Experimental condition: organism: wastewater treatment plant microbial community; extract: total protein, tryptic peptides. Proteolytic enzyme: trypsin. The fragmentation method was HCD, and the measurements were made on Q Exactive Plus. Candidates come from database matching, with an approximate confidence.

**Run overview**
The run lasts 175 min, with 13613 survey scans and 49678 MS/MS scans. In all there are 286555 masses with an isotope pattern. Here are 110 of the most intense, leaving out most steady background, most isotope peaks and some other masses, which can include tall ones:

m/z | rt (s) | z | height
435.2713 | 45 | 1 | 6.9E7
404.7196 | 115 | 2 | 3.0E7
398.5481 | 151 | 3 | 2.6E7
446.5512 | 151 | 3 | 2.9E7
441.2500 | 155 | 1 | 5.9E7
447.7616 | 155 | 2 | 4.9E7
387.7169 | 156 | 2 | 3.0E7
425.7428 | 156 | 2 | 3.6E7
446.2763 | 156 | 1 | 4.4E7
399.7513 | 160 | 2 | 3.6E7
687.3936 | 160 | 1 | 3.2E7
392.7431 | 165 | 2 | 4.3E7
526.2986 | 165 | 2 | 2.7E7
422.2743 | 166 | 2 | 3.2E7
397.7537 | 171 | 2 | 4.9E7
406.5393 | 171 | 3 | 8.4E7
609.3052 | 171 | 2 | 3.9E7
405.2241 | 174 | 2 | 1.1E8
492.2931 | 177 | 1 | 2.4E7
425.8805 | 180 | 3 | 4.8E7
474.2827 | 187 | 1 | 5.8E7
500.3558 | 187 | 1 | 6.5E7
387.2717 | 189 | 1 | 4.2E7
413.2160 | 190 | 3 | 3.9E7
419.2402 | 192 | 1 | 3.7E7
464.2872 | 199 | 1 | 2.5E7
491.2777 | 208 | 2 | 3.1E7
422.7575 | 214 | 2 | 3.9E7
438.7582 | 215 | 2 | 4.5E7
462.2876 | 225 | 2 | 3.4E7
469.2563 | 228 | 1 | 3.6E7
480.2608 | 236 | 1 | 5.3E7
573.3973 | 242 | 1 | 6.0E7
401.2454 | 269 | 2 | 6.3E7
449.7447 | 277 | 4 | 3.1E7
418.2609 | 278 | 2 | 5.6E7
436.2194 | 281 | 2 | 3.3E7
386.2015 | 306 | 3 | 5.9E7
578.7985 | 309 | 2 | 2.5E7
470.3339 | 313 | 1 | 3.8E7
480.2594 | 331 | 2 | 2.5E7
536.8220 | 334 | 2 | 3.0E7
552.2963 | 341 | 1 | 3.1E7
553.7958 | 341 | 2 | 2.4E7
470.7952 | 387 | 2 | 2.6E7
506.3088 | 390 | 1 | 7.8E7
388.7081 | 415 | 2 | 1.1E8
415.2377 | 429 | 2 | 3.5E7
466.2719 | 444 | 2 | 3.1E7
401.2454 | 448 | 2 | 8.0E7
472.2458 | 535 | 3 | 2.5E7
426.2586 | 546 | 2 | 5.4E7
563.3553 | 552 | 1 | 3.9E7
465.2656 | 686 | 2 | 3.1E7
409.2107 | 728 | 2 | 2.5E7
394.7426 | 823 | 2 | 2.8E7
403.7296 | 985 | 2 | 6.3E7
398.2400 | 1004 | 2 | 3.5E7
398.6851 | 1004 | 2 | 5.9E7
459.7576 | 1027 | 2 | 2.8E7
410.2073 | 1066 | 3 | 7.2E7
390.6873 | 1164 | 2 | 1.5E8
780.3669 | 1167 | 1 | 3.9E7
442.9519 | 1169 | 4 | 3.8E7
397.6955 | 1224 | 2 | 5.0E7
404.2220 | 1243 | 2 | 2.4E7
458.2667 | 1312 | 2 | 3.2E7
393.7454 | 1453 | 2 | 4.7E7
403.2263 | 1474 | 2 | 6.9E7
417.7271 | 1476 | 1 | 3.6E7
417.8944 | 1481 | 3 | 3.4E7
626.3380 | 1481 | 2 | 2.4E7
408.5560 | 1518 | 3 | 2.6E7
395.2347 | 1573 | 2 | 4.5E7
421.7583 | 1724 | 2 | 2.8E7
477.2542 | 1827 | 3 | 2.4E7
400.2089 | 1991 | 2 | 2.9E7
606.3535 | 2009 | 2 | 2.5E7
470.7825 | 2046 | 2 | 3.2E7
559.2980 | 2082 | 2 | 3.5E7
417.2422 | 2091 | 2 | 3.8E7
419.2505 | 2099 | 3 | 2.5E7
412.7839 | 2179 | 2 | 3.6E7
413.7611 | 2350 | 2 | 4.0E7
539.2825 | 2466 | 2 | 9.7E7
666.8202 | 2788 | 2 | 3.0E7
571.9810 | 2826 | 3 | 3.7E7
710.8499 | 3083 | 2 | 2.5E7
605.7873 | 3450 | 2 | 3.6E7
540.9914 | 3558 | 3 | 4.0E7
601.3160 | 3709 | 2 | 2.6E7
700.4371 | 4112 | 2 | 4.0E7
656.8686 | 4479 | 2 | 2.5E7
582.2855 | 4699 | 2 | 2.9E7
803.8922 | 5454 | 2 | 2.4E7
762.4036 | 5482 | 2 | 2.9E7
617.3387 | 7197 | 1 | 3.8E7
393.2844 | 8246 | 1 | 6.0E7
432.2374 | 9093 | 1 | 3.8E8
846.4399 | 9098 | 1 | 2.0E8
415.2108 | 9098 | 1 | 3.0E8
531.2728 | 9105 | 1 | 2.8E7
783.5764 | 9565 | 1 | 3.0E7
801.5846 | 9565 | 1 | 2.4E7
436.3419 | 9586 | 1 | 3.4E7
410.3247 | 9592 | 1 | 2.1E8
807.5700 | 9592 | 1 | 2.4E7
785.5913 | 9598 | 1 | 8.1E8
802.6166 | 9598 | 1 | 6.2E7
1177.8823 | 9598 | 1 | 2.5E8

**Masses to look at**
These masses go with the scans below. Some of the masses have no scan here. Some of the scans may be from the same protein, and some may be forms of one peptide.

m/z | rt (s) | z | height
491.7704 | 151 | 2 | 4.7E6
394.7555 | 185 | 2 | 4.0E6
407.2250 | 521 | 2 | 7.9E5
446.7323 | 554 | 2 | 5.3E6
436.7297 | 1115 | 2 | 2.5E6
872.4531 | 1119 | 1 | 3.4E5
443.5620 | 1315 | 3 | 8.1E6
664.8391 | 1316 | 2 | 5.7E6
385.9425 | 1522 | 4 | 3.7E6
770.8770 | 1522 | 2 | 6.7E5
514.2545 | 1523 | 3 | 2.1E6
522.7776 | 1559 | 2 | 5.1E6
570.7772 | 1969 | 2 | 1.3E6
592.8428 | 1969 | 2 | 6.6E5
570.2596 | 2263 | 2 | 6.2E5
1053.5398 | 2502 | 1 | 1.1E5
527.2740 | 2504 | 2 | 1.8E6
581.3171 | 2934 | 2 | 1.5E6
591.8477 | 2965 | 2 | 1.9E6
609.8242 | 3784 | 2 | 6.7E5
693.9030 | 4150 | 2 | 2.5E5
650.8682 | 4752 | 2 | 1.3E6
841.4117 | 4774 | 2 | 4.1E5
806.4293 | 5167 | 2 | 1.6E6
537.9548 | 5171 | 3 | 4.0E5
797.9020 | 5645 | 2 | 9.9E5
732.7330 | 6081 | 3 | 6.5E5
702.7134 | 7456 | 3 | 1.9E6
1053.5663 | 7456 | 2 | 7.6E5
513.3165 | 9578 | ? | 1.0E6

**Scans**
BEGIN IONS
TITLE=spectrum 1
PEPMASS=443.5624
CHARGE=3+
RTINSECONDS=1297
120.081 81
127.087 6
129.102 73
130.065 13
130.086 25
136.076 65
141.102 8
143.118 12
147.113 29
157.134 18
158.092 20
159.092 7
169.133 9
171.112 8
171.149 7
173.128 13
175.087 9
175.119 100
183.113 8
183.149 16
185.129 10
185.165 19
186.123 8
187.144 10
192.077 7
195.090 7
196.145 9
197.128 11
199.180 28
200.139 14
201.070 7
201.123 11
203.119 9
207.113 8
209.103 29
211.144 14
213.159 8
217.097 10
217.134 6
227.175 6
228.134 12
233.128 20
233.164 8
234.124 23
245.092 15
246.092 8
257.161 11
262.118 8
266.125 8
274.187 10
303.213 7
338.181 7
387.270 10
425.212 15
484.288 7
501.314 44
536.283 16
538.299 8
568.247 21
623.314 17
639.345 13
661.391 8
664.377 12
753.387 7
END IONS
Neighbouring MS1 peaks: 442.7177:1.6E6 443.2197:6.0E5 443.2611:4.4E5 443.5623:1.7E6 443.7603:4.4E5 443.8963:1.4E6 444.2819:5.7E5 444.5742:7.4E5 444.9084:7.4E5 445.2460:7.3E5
Likeliest peptide: AHGSTNPYNIVR, 0.99
Source protein: Small ribosomal subunit protein uS5 (rpsE_1, A0A080M0I7, Candidatus Accumulibacter)
Peak identities:
ion	m/z
y1	175.119
immonium Y	136.076
y4	501.314
b2	209.103
b6	568.247
y1-NH3	158.092
y5	664.377
y2-NH3	257.161
y2	274.187
y3	387.270
b3	266.125
y4-NH3	484.288

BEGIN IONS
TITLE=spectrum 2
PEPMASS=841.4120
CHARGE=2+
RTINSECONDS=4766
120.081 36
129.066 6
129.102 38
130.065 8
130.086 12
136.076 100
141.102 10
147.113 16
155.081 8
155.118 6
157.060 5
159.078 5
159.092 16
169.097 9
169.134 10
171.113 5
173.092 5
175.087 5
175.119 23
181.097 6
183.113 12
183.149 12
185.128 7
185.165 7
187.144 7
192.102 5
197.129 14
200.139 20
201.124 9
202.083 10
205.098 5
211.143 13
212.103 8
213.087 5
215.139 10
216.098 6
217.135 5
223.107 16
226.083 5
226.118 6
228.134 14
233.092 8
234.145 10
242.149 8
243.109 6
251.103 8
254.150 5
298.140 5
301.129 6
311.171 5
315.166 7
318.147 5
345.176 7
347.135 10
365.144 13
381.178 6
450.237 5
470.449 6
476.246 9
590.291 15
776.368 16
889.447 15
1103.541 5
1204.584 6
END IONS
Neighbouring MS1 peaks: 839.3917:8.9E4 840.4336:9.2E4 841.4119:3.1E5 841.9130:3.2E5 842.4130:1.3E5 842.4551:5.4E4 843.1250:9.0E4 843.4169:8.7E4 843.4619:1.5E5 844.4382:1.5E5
Likeliest peptide: YSNLTDVIWNNQSK, 0.99
Source protein: Ammonia monooxygenase subunit C (C8R28_103733, A0A2T5I9X1, Nitrosomonas ureae)
Peak identities:
ion	m/z
immonium Y	136.076
y1-H2O	129.102
y6	776.368
y1	147.113
a2	223.107
immonium W	159.092
y5	590.291
y7	889.447
b3	365.144
y1-NH3	130.086
y2	234.145
b3-H2O	347.135
y4	476.246
b2	251.103
b2-H2O	233.092
internal-SNL	315.166
y3-NH3	345.176
y10	1204.584
y9	1103.541

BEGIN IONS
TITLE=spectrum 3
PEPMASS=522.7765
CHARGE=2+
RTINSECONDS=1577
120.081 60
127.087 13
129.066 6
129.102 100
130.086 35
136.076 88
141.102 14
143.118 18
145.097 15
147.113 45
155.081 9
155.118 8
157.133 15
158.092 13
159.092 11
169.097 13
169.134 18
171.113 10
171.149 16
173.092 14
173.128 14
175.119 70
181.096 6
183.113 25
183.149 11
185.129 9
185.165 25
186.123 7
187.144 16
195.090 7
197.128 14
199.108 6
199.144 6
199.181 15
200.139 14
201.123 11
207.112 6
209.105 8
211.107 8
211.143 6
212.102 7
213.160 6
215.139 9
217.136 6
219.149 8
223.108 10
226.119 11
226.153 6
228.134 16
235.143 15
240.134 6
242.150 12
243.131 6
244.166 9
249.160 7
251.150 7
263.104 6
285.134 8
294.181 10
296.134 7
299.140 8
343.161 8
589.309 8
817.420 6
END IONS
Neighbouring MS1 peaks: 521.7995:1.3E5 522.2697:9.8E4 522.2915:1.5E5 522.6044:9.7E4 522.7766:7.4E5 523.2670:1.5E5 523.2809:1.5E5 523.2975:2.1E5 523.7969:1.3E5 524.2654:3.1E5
Likeliest peptide: INDLTGHFK, 0.75
Source protein: Small ribosomal subunit protein uS15 (rpsO, A0A5S4EMN8, Candidatus Accumulibacter), if the peptide is right
Peak identities:
ion	m/z
y1-H2O	129.102
immonium F	120.081
y1	147.113
y1-NH3	130.086
b2	228.134
a2	200.139
y2	294.181
b2-NH3	211.107
b3	343.161
y5	589.309
internal-TGH	296.134
y7	817.420

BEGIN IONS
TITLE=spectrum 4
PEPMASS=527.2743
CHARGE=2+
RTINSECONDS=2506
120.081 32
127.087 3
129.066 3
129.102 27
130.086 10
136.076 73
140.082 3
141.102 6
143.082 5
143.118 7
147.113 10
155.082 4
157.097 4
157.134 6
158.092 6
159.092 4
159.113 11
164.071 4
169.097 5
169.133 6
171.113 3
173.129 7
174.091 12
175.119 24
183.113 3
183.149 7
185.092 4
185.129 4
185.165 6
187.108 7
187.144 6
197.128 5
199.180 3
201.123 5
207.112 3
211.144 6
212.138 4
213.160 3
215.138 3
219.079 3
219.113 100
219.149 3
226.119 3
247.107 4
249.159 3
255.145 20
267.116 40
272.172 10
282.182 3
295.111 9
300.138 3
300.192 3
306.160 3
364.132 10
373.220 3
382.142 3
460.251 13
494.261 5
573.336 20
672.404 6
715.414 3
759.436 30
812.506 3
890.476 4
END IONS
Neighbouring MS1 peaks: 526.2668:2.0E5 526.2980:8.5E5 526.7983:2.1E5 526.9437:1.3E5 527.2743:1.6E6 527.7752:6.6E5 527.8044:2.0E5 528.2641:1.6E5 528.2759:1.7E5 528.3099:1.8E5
Likeliest peptide: YMSVLSTPR, 0.90; else FM[Oxidation]SVLSTPR, 0.05
Different peptides fit this precursor.
Source protein: Cytochrome c oxidase subunit 2 (coxB, A0ABX1TTP6, Candidatus Accumulibacter)
Peak identities for the first candidate:
ion	m/z
immonium Y	136.076
a2	267.116
y7	759.436
y1	175.119
y2-NH3	255.145
y5	573.336
y4	460.251
internal-SV-CO	159.113
b3-H2O	364.132
y2	272.172
b2	295.111
internal-SV	187.108
internal-LS-CO	173.129
internal-VL-CO	185.165
y1-NH3	158.092
y6	672.404
internal-LS	201.123
internal-SV-H2O	169.097
y8	890.476
b3	382.142
internal-VL	213.160
internal-MS	219.079
internal-SVL-H2O	282.182
internal-SVL	300.192
y3	373.220
internal-LS-H2O	183.113

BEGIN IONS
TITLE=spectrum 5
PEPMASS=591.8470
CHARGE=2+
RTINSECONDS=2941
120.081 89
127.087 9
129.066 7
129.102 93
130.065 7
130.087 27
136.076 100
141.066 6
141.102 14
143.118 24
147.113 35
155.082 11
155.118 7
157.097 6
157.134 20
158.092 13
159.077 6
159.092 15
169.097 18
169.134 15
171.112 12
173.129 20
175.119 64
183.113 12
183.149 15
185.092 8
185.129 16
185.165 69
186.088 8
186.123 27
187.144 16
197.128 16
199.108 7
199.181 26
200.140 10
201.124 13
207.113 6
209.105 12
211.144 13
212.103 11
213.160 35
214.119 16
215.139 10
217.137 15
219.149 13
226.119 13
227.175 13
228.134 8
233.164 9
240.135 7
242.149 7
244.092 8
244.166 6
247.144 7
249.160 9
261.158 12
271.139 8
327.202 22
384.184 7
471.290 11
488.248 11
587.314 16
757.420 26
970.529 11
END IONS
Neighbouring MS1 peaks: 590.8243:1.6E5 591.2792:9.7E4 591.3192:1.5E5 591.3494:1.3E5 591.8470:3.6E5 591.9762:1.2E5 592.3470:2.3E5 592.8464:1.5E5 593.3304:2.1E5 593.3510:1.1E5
Likeliest peptide: LVNVGIVSPER, 0.65; else LVNIGVVSPER, 0.30
Different peptides fit this precursor.
Source protein: NADH-quinone oxidoreductase subunit D (nuoD, A0A5S4EK35, Candidatus Accumulibacter), if the peptide is right
Peak identities for the first candidate:
ion	m/z
a2	185.165
y1	175.119
b2	213.160
y7	757.420
b3	327.202
y5	587.314
y1-NH3	158.092
y9	970.529
y4	488.248
internal-NVG	271.139
y3-NH3	384.184

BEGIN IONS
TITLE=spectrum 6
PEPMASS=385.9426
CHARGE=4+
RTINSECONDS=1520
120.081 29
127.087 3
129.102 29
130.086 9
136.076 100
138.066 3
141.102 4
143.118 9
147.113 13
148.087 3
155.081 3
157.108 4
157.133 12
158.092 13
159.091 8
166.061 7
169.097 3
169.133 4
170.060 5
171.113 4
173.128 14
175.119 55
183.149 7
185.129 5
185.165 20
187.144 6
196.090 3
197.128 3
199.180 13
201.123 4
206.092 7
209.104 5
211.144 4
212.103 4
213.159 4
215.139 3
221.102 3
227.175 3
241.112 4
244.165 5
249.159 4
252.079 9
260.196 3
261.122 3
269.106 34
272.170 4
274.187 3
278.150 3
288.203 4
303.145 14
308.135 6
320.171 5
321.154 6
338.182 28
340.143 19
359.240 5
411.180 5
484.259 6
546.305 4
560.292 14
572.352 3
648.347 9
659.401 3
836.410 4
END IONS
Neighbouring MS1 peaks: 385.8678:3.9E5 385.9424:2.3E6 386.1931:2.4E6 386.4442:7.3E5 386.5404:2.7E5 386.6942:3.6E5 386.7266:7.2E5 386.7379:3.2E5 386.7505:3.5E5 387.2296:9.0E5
Likeliest peptide: MHAAYYRPGGVYR, 0.99
Source protein: NADH-quinone oxidoreductase subunit D (nuoD, A0A5S4EK35, Candidatus Accumulibacter)
Peak identities:
ion	m/z
immonium Y	136.076
y1	175.119
b2	269.106
y2	338.182
b3	340.143
y1-NH3	158.092
y6	648.347
b4(2+)	206.092
y2-NH3	321.154
y8(2+)	484.259
internal-HA	209.104
y2-H2O	320.171
b4	411.180
y1-H2O	157.108
internal-PGG	212.103
a2	241.112
internal-PG	155.081
internal-PG-CO	127.087

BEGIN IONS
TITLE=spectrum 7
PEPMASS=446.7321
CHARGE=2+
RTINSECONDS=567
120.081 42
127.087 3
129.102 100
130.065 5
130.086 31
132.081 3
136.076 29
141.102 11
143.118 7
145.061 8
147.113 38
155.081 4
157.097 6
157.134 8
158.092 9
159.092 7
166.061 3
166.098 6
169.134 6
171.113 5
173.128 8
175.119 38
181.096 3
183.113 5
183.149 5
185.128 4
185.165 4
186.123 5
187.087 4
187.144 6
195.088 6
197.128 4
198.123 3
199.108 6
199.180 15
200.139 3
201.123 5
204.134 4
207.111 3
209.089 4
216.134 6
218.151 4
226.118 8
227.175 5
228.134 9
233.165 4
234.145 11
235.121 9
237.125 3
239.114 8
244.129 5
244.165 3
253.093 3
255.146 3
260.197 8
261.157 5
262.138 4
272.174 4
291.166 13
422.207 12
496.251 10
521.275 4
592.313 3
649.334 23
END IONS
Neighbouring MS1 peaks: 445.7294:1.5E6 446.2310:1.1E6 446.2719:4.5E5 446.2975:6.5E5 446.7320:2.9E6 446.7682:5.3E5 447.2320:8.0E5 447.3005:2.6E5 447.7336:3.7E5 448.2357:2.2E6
Likeliest peptide: SGVGAVMGSK, 0.99
Source protein: Aldehyde ferredoxin oxidoreductase (E4Q23_13555, A0ABX1TWN7, Candidatus Accumulibacter)
Peak identities:
ion	m/z
y1-H2O	129.102
y1	147.113
y1-NH3	130.086
y7	649.334
y3	291.166
y4	422.207
y2	234.145
internal-VGA	228.134
b3-H2O	226.118
b2	145.061
a3	216.134
b3	244.129
y5	521.275
y6	592.313

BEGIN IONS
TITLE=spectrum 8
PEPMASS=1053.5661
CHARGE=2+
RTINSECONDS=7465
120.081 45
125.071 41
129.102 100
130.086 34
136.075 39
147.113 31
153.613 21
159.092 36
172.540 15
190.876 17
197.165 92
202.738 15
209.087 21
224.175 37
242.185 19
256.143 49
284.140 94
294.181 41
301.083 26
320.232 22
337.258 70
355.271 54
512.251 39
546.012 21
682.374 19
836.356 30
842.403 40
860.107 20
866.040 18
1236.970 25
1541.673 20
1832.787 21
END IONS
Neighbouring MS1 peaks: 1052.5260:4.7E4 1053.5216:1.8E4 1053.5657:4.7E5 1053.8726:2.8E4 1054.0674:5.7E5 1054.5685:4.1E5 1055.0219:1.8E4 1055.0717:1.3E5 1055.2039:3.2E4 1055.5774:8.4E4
Likeliest peptide: KLLPWIDGLLDAGEQYFK, 0.90
Source protein: Fructose-bisphosphate aldolase (CRU78_16185, A0A6A7RWX5, Candidatus Accumulibacter)
Peak identities:
ion	m/z
y1-H2O	129.102
b3-H2O	337.258
b3	355.271
immonium F	120.081
y2	294.181
y7	842.403
internal-PWID	512.251
immonium Y	136.075
b2-H2O	224.175
immonium W	159.092
y1-NH3	130.086
y1	147.113
b2	242.185

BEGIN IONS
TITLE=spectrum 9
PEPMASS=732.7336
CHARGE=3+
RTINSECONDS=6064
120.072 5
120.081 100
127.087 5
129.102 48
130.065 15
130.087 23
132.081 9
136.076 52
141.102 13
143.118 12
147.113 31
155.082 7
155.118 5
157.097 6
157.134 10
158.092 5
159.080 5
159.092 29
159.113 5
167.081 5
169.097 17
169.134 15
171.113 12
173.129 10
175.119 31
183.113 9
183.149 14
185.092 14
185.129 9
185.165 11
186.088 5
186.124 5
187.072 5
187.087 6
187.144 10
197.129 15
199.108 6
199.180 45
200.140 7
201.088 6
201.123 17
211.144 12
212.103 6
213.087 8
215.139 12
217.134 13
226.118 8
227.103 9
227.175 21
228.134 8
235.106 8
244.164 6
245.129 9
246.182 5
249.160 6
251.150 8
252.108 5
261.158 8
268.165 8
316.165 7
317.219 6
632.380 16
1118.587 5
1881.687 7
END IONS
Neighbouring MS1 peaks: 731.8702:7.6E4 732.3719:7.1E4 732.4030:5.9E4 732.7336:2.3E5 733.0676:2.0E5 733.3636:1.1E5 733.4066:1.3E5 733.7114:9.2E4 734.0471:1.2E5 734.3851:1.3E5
Likeliest peptide: ILTTANDVIHNWSVPAFAVK, 0.90
Source protein: Cytochrome c oxidase subunit 2 (coxB, A0ABX1TTP6, Candidatus Accumulibacter)
Peak identities:
ion	m/z
immonium F	120.081
y1-H2O	129.102
a2	199.180
y1	147.113
immonium W	159.092
y1-NH3	130.087
b2	227.175
y6	632.380
y5(2+)	268.165
internal-PAF	316.165
y3	317.219
y2	246.182
y3(2+)	159.113
y10	1118.587

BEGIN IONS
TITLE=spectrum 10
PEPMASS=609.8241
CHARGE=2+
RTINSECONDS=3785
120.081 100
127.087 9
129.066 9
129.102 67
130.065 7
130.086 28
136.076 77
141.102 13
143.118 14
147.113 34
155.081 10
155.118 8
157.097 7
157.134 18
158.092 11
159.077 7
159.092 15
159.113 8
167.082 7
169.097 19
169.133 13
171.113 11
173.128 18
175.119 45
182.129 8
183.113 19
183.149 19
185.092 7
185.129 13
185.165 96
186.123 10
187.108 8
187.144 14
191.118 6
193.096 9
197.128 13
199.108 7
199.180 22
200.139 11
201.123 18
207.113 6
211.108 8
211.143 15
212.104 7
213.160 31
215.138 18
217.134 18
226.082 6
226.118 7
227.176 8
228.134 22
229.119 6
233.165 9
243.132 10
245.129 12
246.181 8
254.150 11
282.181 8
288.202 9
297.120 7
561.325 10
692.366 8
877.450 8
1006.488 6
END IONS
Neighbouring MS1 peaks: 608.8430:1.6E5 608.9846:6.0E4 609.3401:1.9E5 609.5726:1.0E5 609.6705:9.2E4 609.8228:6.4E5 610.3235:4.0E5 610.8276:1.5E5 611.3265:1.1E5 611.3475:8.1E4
Likeliest peptide: VLENAMSDLVK, 0.99
Source protein: Large ribosomal subunit protein uL5 (rplE, A0A5S4EL01, Candidatus Accumulibacter)
Peak identities:
ion	m/z
a2	185.165
y1-H2O	129.102
y1	147.113
b2	213.160
y1-NH3	130.086
y5	561.325
y8	877.450
y2	246.181
y6	692.366
y9	1006.488

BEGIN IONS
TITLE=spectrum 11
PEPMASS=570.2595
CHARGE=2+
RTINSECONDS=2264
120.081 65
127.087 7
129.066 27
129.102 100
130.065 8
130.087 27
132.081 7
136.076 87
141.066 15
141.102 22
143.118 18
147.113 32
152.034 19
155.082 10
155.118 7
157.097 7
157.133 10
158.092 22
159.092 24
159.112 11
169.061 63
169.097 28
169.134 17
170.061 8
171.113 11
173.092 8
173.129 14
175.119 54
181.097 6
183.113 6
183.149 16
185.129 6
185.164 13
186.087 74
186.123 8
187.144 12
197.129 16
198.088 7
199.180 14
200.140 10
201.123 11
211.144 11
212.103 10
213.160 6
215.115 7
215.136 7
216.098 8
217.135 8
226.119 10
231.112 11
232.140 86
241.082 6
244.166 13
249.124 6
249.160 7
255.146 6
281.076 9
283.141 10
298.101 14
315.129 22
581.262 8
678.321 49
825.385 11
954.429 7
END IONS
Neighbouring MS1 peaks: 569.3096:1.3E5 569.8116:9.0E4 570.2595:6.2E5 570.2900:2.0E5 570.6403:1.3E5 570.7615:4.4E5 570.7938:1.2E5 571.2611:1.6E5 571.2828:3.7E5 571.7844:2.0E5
Likeliest peptide: GQEFPAYDGR, 0.99
Source protein: Aldehyde ferredoxin oxidoreductase (E4Q23_13555, A0ABX1TWN7, Candidatus Accumulibacter)
Peak identities:
ion	m/z
immonium Y	136.076
y2	232.140
b2	186.087
immonium F	120.081
b2-NH3	169.061
y1	175.119
y6	678.321
internal-PA	169.097
a2	158.092
b3	315.129
internal-PA-CO	141.102
b3-NH3	298.101
y7	825.385
y5	581.262
y8	954.429
y2-NH3	215.115

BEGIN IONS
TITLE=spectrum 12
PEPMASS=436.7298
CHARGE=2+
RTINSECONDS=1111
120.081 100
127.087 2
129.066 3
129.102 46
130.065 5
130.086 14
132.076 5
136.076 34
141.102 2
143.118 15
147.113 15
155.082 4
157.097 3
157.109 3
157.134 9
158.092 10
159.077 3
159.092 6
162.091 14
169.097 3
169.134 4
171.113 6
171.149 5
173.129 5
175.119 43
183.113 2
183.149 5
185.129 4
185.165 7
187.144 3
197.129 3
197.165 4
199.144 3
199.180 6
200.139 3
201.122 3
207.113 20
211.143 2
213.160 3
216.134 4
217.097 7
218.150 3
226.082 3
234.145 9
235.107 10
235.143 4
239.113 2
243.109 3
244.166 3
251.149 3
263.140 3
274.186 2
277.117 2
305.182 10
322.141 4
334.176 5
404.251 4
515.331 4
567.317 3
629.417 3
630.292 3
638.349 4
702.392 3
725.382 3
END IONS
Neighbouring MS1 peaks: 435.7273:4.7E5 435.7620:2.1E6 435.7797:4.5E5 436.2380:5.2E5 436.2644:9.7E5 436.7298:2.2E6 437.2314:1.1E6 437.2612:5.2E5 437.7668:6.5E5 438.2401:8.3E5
Likeliest peptide: FSAYVASK, 0.98
Source protein: 3-oxoacyl-[acyl-carrier protein] reductase (ACCUM_3009, A0A5S4EQ64, Candidatus Accumulibacter)
Peak identities:
ion	m/z
immonium F	120.081
y1-H2O	129.102
immonium Y	136.076
a2	207.113
internal-VA-CO	143.118
y1	147.113
y1-NH3	130.086
y3	305.182
b2	235.107
y2	234.145
b2-H2O	217.097
internal-VA	171.113
internal-AYV	334.176
internal-SAY	322.141
y6	638.349
internal-YV-CO	235.143
y4	404.251
y2-H2O	216.134
y7	725.382
internal-SA	159.077
internal-YV	263.140
y5	567.317

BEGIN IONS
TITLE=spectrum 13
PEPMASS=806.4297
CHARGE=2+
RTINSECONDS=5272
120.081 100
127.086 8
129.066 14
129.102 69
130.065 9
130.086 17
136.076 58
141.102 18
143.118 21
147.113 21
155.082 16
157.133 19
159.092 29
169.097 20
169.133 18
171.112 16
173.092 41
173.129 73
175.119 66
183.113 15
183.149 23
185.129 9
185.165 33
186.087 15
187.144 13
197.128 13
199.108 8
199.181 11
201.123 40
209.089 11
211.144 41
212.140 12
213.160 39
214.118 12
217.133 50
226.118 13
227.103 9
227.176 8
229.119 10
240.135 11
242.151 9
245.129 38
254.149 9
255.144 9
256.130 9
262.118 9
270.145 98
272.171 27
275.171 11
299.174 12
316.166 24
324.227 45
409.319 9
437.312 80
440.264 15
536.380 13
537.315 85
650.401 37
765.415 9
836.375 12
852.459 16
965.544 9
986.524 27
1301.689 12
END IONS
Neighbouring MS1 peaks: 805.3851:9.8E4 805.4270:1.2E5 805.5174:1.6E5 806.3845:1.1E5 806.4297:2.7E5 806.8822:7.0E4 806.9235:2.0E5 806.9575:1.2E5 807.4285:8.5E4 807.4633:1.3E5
Likeliest peptide: SLGQFNLSDIPPAPR, 0.99
Source protein: Chaperone protein DnaK (dnaK, A0A6A7RNU0, Candidatus Accumulibacter)
Peak identities:
ion	m/z
immonium F	120.081
y5	537.315
a2	173.129
y1	175.119
b2	201.123
y6	650.401
y2	272.171
y8	852.459
b2-H2O	183.113
y4	440.264
internal-LGQ	299.174
b3-H2O	240.135
y2-NH3	255.144
y7	765.415
y9	965.544

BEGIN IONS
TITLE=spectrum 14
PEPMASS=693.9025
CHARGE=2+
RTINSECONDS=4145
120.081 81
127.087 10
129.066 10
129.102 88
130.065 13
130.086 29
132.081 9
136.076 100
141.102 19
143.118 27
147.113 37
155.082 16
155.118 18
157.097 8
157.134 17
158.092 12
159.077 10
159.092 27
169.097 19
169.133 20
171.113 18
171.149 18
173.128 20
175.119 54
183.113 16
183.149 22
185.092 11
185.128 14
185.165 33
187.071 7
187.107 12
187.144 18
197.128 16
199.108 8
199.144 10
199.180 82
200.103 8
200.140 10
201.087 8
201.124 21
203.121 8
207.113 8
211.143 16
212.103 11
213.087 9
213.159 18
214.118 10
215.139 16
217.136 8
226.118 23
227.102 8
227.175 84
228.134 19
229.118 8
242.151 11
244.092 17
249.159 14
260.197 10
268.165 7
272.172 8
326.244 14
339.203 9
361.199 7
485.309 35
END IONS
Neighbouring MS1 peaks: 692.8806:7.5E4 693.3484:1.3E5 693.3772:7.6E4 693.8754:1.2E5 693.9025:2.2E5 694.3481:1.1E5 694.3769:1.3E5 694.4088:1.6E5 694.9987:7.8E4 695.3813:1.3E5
Likeliest peptide: LLVVAENYPQLK, 0.90
Source protein: LemA family protein (CRU78_02610, A0A6A7RPS6, Candidatus Accumulibacter)
Peak identities:
ion	m/z
immonium Y	136.076
y1-H2O	129.102
b2	227.175
a2	199.180
y1	147.113
y4	485.309
y1-NH3	130.086
b3	326.244
y2	260.197
internal-PQL	339.203

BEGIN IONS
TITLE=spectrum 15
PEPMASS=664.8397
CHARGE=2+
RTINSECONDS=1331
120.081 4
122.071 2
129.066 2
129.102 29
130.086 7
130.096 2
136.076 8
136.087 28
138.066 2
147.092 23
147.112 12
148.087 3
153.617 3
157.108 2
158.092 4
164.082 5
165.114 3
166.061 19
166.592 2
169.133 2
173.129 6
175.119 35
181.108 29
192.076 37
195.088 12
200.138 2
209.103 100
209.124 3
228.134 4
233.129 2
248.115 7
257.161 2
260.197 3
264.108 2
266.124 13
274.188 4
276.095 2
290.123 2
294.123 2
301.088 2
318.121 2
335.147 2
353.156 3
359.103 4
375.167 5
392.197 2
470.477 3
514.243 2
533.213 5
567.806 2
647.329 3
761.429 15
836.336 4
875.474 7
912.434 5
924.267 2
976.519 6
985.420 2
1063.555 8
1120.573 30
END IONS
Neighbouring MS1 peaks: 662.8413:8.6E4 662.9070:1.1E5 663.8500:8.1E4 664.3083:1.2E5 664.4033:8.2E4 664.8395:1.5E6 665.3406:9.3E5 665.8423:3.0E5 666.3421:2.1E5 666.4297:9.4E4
The same neutral mass as scan 1, at another charge. Recurring here: scan 1's b2, b3, y1 and y2.
Likeliest peptide: AHGSTNPYNIVR, 0.99
Source protein: Small ribosomal subunit protein uS5 (rpsE_1, A0A080M0I7, Candidatus Accumulibacter)
Peak identities:
ion	m/z
b2	209.103
y1	175.119
y10	1120.573
a2	181.108
y6	761.429
b3	266.124
internal-HG	195.088
y9	1063.555
immonium Y	136.076
y7	875.474
b3-H2O	248.115
y8	976.519
internal-NPY	375.167
internal-NI	228.134
y2	274.188
y1-NH3	158.092
b4	353.156
internal-NI-CO	200.138
y1-H2O	157.108
y2-NH3	257.161
b4-H2O	335.147

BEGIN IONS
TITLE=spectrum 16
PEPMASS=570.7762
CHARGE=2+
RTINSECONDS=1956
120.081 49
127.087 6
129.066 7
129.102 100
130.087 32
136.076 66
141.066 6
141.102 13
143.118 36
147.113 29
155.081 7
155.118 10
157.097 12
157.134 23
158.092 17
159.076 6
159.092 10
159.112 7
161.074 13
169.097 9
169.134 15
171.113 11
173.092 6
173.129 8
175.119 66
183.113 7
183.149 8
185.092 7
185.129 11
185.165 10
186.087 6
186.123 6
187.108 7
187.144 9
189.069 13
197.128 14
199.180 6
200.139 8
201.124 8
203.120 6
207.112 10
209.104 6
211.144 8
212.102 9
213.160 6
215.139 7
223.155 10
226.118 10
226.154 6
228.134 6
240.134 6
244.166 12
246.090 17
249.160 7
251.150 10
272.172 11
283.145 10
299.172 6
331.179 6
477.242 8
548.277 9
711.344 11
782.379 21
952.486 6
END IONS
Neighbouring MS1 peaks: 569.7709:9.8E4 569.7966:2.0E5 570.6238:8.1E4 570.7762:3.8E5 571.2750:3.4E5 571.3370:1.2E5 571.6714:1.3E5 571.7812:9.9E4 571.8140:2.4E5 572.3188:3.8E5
Likeliest peptide: GMGLAYATSNR, 0.99
Source protein: Aldehyde ferredoxin oxidoreductase (E4Q23_13555, A0ABX1TWN7, Candidatus Accumulibacter)
Peak identities:
ion	m/z
immonium Y	136.076
y1	175.119
y7	782.379
b3	246.090
y1-NH3	158.092
a2	161.074
b2	189.069
y6	711.344
y5	548.277
y4	477.242
y9	952.486

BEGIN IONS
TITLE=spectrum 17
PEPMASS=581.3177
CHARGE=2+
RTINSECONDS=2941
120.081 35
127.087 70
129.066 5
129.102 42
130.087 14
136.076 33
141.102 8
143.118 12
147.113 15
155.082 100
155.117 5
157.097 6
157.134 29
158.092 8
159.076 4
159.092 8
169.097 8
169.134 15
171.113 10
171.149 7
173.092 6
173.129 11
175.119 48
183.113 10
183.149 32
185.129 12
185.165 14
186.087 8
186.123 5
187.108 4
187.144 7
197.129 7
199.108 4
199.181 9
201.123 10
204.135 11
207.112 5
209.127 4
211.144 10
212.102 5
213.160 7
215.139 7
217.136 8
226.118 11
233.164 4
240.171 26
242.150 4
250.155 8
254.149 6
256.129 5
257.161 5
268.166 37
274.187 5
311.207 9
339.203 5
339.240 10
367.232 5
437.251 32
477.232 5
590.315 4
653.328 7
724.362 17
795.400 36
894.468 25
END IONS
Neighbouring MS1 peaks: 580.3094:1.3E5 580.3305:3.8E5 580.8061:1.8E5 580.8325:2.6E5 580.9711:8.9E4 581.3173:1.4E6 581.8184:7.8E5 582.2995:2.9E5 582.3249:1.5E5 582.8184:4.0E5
Likeliest peptide: GPIVAATDYVR, 0.99
Source protein: Pyruvate dehydrogenase E1 component (aceE, A0A6A7RN62, Candidatus Accumulibacter)
Peak identities:
ion	m/z
b2	155.082
a2	127.087
y1	175.119
b3	268.166
y7	795.400
immonium Y	136.076
internal-PI-CO	183.149
y3	437.251
a3	240.171
y8	894.468
y6	724.362
internal-IV-CO	185.165
internal-VA-CO	143.118
internal-VA	171.113
internal-PI	211.144
a4	339.240
b3-H2O	250.155
y1-NH3	158.092
y5	653.328
internal-IV	213.160
internal-AT	173.092
y2-NH3	257.161
y2	274.187
b4	367.232
internal-VAA	242.150

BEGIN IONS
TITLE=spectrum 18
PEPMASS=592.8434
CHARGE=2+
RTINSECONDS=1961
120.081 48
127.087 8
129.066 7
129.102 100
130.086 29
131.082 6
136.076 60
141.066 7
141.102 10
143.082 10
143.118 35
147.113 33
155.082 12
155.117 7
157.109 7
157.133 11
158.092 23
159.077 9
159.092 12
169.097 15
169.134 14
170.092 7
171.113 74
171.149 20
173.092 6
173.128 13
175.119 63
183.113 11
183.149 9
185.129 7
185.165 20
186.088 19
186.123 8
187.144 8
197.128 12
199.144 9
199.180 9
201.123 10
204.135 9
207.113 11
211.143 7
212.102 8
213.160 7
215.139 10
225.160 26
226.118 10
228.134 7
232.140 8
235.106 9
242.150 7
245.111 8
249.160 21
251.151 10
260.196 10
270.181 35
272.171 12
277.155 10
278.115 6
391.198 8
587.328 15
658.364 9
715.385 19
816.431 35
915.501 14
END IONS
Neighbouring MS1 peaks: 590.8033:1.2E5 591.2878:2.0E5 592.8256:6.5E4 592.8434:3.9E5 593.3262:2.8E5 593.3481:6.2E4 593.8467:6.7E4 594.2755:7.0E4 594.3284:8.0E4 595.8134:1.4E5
Likeliest peptide: VAVVTGAGQGIGR, 0.99
Source protein: Putative Short-chain dehydrogenase/reductase SDR (BN381_310013, R4Z5R0, Candidatus Neomicrothrix)
Peak identities:
ion	m/z
b2	171.113
y1	175.119
b3	270.181
a2	143.118
y9	816.431
y1-NH3	158.092
y8	715.385
internal-GAG	186.088
y6	587.328
y10	915.501
y7	658.364
y2	232.140
internal-GIG	228.134
y1-H2O	157.109

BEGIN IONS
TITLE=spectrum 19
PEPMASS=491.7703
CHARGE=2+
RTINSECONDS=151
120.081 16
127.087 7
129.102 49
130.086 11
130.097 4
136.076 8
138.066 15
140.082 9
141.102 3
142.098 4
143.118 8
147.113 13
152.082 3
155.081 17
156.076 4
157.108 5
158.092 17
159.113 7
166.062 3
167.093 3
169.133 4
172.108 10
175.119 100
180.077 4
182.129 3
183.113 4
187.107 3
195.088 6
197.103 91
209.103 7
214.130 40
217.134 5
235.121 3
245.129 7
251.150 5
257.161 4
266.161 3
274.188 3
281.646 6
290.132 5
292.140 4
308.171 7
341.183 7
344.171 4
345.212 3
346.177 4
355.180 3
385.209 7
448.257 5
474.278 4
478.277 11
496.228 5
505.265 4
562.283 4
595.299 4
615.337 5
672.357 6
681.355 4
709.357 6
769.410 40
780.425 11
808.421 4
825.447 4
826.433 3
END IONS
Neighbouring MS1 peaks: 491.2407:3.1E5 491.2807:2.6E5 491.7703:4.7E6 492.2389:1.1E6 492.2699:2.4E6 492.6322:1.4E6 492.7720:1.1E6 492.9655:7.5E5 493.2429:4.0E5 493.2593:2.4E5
Likeliest peptide: GRPGHGFVR, 0.99
Source protein: Putative glucose-6-phosphate 1-epimerase (SAMN06297164_0471, A0A286A3C3, Nitrosomonas ureae)
Peak identities:
ion	m/z
y1	175.119
b2-NH3	197.103
b2	214.130
y7	769.410
internal-PG	155.081
y1-NH3	158.092
immonium F	120.081
y4	478.277
a8	780.425
y5(2+)	308.171
internal-PG-CO	127.087
y7(2+)	385.209
internal-GH	195.088
y6	672.357
b7	709.357
b6(2+)	281.646
y1-H2O	157.108
y5	615.337
internal-PGHGF	496.228
b7-H2O(2+)	346.177
a7	681.355
y2-NH3	257.161
b6	562.283
internal-PGH	292.140
b8	808.421
internal-PGHGFV	595.299
b5	505.265
b7(2+)	355.180
internal-GH-CO	167.093
y2	274.188

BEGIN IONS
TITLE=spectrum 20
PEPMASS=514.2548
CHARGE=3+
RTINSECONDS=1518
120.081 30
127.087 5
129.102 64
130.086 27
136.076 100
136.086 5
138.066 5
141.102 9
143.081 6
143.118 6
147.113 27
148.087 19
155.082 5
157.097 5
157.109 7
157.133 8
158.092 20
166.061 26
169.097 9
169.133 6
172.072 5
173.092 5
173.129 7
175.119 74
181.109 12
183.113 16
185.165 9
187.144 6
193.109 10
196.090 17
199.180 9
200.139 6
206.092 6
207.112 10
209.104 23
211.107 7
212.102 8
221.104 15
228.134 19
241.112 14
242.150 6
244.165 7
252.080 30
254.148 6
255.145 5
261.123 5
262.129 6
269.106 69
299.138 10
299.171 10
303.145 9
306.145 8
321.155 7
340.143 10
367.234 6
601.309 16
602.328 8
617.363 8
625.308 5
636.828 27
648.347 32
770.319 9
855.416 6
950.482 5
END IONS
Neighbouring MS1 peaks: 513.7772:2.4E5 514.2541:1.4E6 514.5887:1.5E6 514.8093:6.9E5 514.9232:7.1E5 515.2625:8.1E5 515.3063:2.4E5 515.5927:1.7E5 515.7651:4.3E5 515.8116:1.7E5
Same neutral mass as scan 6, at another charge and at about the same time. Recurring here: that scan's b2, b3, b4(2+), y1 and y6.
Likeliest peptide: MHAAYYRPGGVYR, 0.90
Source protein: NADH-quinone oxidoreductase subunit D (nuoD, A0A5S4EK35, Candidatus Accumulibacter)
Peak identities:
ion	m/z
immonium Y	136.076
y1	175.119
b2	269.106
y6	648.347
y11(2+)	636.828
y1-NH3	158.092
y10(2+)	601.309
a2	241.112
b3	340.143
internal-PGG	212.102
internal-AAY	306.145
y1-H2O	157.109
y2-NH3	321.155
b4(2+)	206.092
y8-NH3	950.482

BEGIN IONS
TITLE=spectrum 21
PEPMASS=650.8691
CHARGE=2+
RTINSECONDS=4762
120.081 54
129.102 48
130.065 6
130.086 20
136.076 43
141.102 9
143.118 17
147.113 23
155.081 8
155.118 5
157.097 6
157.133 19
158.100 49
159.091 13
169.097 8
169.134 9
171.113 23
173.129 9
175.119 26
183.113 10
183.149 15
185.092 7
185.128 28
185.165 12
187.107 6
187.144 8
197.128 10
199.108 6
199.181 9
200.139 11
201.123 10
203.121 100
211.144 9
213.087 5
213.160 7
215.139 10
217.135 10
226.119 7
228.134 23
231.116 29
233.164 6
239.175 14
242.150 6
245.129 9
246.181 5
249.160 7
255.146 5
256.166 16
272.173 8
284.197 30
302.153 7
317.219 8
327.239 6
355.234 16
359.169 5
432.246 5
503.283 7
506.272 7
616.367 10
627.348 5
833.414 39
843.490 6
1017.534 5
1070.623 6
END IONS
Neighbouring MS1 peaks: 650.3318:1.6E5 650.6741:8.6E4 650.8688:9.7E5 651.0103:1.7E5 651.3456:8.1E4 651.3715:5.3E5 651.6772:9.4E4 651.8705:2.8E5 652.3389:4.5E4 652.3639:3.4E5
Likeliest peptide: MVAGVNILADAVK, 0.99
Source protein: Chaperonin GroEL (groEL, A0A285C1H2, Nitrosomonas ureae)
Peak identities:
ion	m/z
a2	203.121
y1-H2O	129.102
b2	231.116
y1	147.113
internal-VAG	228.134
y1-NH3	130.086
y6	616.367
y3	317.219
y5	503.283
b3	302.153
y8	843.490
y11	1070.623
y4	432.246
y2	246.181

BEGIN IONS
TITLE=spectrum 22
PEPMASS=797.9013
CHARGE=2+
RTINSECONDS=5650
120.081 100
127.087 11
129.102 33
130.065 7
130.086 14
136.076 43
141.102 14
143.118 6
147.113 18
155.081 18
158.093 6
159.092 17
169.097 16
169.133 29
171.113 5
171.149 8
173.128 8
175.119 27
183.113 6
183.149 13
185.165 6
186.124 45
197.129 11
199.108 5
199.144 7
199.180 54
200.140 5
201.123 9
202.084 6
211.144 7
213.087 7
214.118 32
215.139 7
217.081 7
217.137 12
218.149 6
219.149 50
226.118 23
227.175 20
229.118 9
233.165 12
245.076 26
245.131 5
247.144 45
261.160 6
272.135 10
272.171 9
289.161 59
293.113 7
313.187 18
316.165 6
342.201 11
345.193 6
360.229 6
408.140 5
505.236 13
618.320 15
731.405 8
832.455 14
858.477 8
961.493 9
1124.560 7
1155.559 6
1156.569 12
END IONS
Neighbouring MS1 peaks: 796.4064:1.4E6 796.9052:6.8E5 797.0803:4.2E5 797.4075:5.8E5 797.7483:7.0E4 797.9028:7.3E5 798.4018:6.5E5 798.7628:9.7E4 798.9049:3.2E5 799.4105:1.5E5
Likeliest peptide: LLDEYETLLTDNR, 0.99
Source protein: NADH-quinone oxidoreductase subunit D (nuoD, A0A5S4EK35, Candidatus Accumulibacter)
Peak identities:
ion	m/z
y2	289.161
a2	199.180
immonium Y	136.076
y1	175.119
b2	227.175
y5	618.320
y7	832.455
y4	505.236
b3	342.201
y2-NH3	272.135
y8	961.493
y6	731.405
y9	1124.560
y1-NH3	158.093
internal-DEY	408.140

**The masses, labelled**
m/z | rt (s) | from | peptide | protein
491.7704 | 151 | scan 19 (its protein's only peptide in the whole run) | GRPGHGFVR | Putative glucose-6-phosphate 1-epimerase (A0A286A3C3) (rests on one peptide)
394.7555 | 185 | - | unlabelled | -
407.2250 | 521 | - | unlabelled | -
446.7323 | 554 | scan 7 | SGVGAVMGSK | Aldehyde ferredoxin oxidoreductase (A0ABX1TWN7)
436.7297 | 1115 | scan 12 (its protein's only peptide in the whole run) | FSAYVASK | 3-oxoacyl-[acyl-carrier protein] reductase (A0A5S4EQ64) (rests on one peptide)
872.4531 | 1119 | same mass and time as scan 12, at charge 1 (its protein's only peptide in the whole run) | FSAYVASK | 3-oxoacyl-[acyl-carrier protein] reductase (A0A5S4EQ64) (rests on one peptide)
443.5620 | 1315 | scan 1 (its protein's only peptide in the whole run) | AHGSTNPYNIVR | Small ribosomal subunit protein uS5 (A0A080M0I7) (rests on one peptide)
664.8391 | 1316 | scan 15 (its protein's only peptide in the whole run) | AHGSTNPYNIVR | Small ribosomal subunit protein uS5 (A0A080M0I7) (rests on one peptide)
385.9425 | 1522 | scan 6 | MHAAYYRPGGVYR | nuoD
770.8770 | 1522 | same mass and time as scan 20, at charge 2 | MHAAYYRPGGVYR | nuoD
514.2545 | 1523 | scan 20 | MHAAYYRPGGVYR | nuoD
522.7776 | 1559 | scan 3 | INDLTGHFK (uncertain) | rpsO, if the peptide is right
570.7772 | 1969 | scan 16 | GMGLAYATSNR | Aldehyde ferredoxin oxidoreductase (A0ABX1TWN7)
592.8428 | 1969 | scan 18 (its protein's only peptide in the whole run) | VAVVTGAGQGIGR | Putative Short-chain dehydrogenase/reductase SDR (R4Z5R0) (rests on one peptide)
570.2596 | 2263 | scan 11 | GQEFPAYDGR | Aldehyde ferredoxin oxidoreductase (A0ABX1TWN7)
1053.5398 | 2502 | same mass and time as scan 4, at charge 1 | YMSVLSTPR | coxB
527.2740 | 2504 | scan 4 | YMSVLSTPR | coxB
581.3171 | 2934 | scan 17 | GPIVAATDYVR | aceE
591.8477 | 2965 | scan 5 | LVNVGIVSPER (uncertain) | nuoD, if the peptide is right
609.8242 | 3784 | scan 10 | VLENAMSDLVK | rplE
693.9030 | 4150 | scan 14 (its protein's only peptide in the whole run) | LLVVAENYPQLK | LemA family protein (A0A6A7RPS6) (rests on one peptide)
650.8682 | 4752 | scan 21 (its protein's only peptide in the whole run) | MVAGVNILADAVK | groEL (rests on one peptide)
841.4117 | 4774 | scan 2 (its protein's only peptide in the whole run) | YSNLTDVIWNNQSK | Ammonia monooxygenase subunit C (A0A2T5I9X1) (rests on one peptide)
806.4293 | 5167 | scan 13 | SLGQFNLSDIPPAPR | dnaK
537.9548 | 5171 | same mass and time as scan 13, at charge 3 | SLGQFNLSDIPPAPR | dnaK
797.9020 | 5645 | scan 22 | LLDEYETLLTDNR | nuoD
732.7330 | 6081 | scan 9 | ILTTANDVIHNWSVPAFAVK | coxB
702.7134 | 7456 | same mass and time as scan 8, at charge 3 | KLLPWIDGLLDAGEQYFK | Fructose-bisphosphate aldolase (A0A6A7RWX5)
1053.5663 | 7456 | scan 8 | KLLPWIDGLLDAGEQYFK | Fructose-bisphosphate aldolase (A0A6A7RWX5)
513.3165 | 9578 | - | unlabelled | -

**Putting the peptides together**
- Scans 4 and 9: 2 peptides of Cytochrome c oxidase subunit 2 (coxB, A0ABX1TTP6, Candidatus Accumulibacter). These scans cover residues 158-166 and 197-216 of its 389 residues.
- Scans 6, 20 and 22: 2 peptides of NADH-quinone oxidoreductase subunit D (nuoD, A0A5S4EK35, Candidatus Accumulibacter). These scans cover residues 149-161 and 206-218 of its 417 residues. Scan 5 may belong here too.
- Scans 7, 11 and 16: 3 peptides of Aldehyde ferredoxin oxidoreductase (E4Q23_13555, A0ABX1TWN7, Candidatus Accumulibacter). These scans cover residues 186-195, 437-446 and 450-460 of its 615 residues.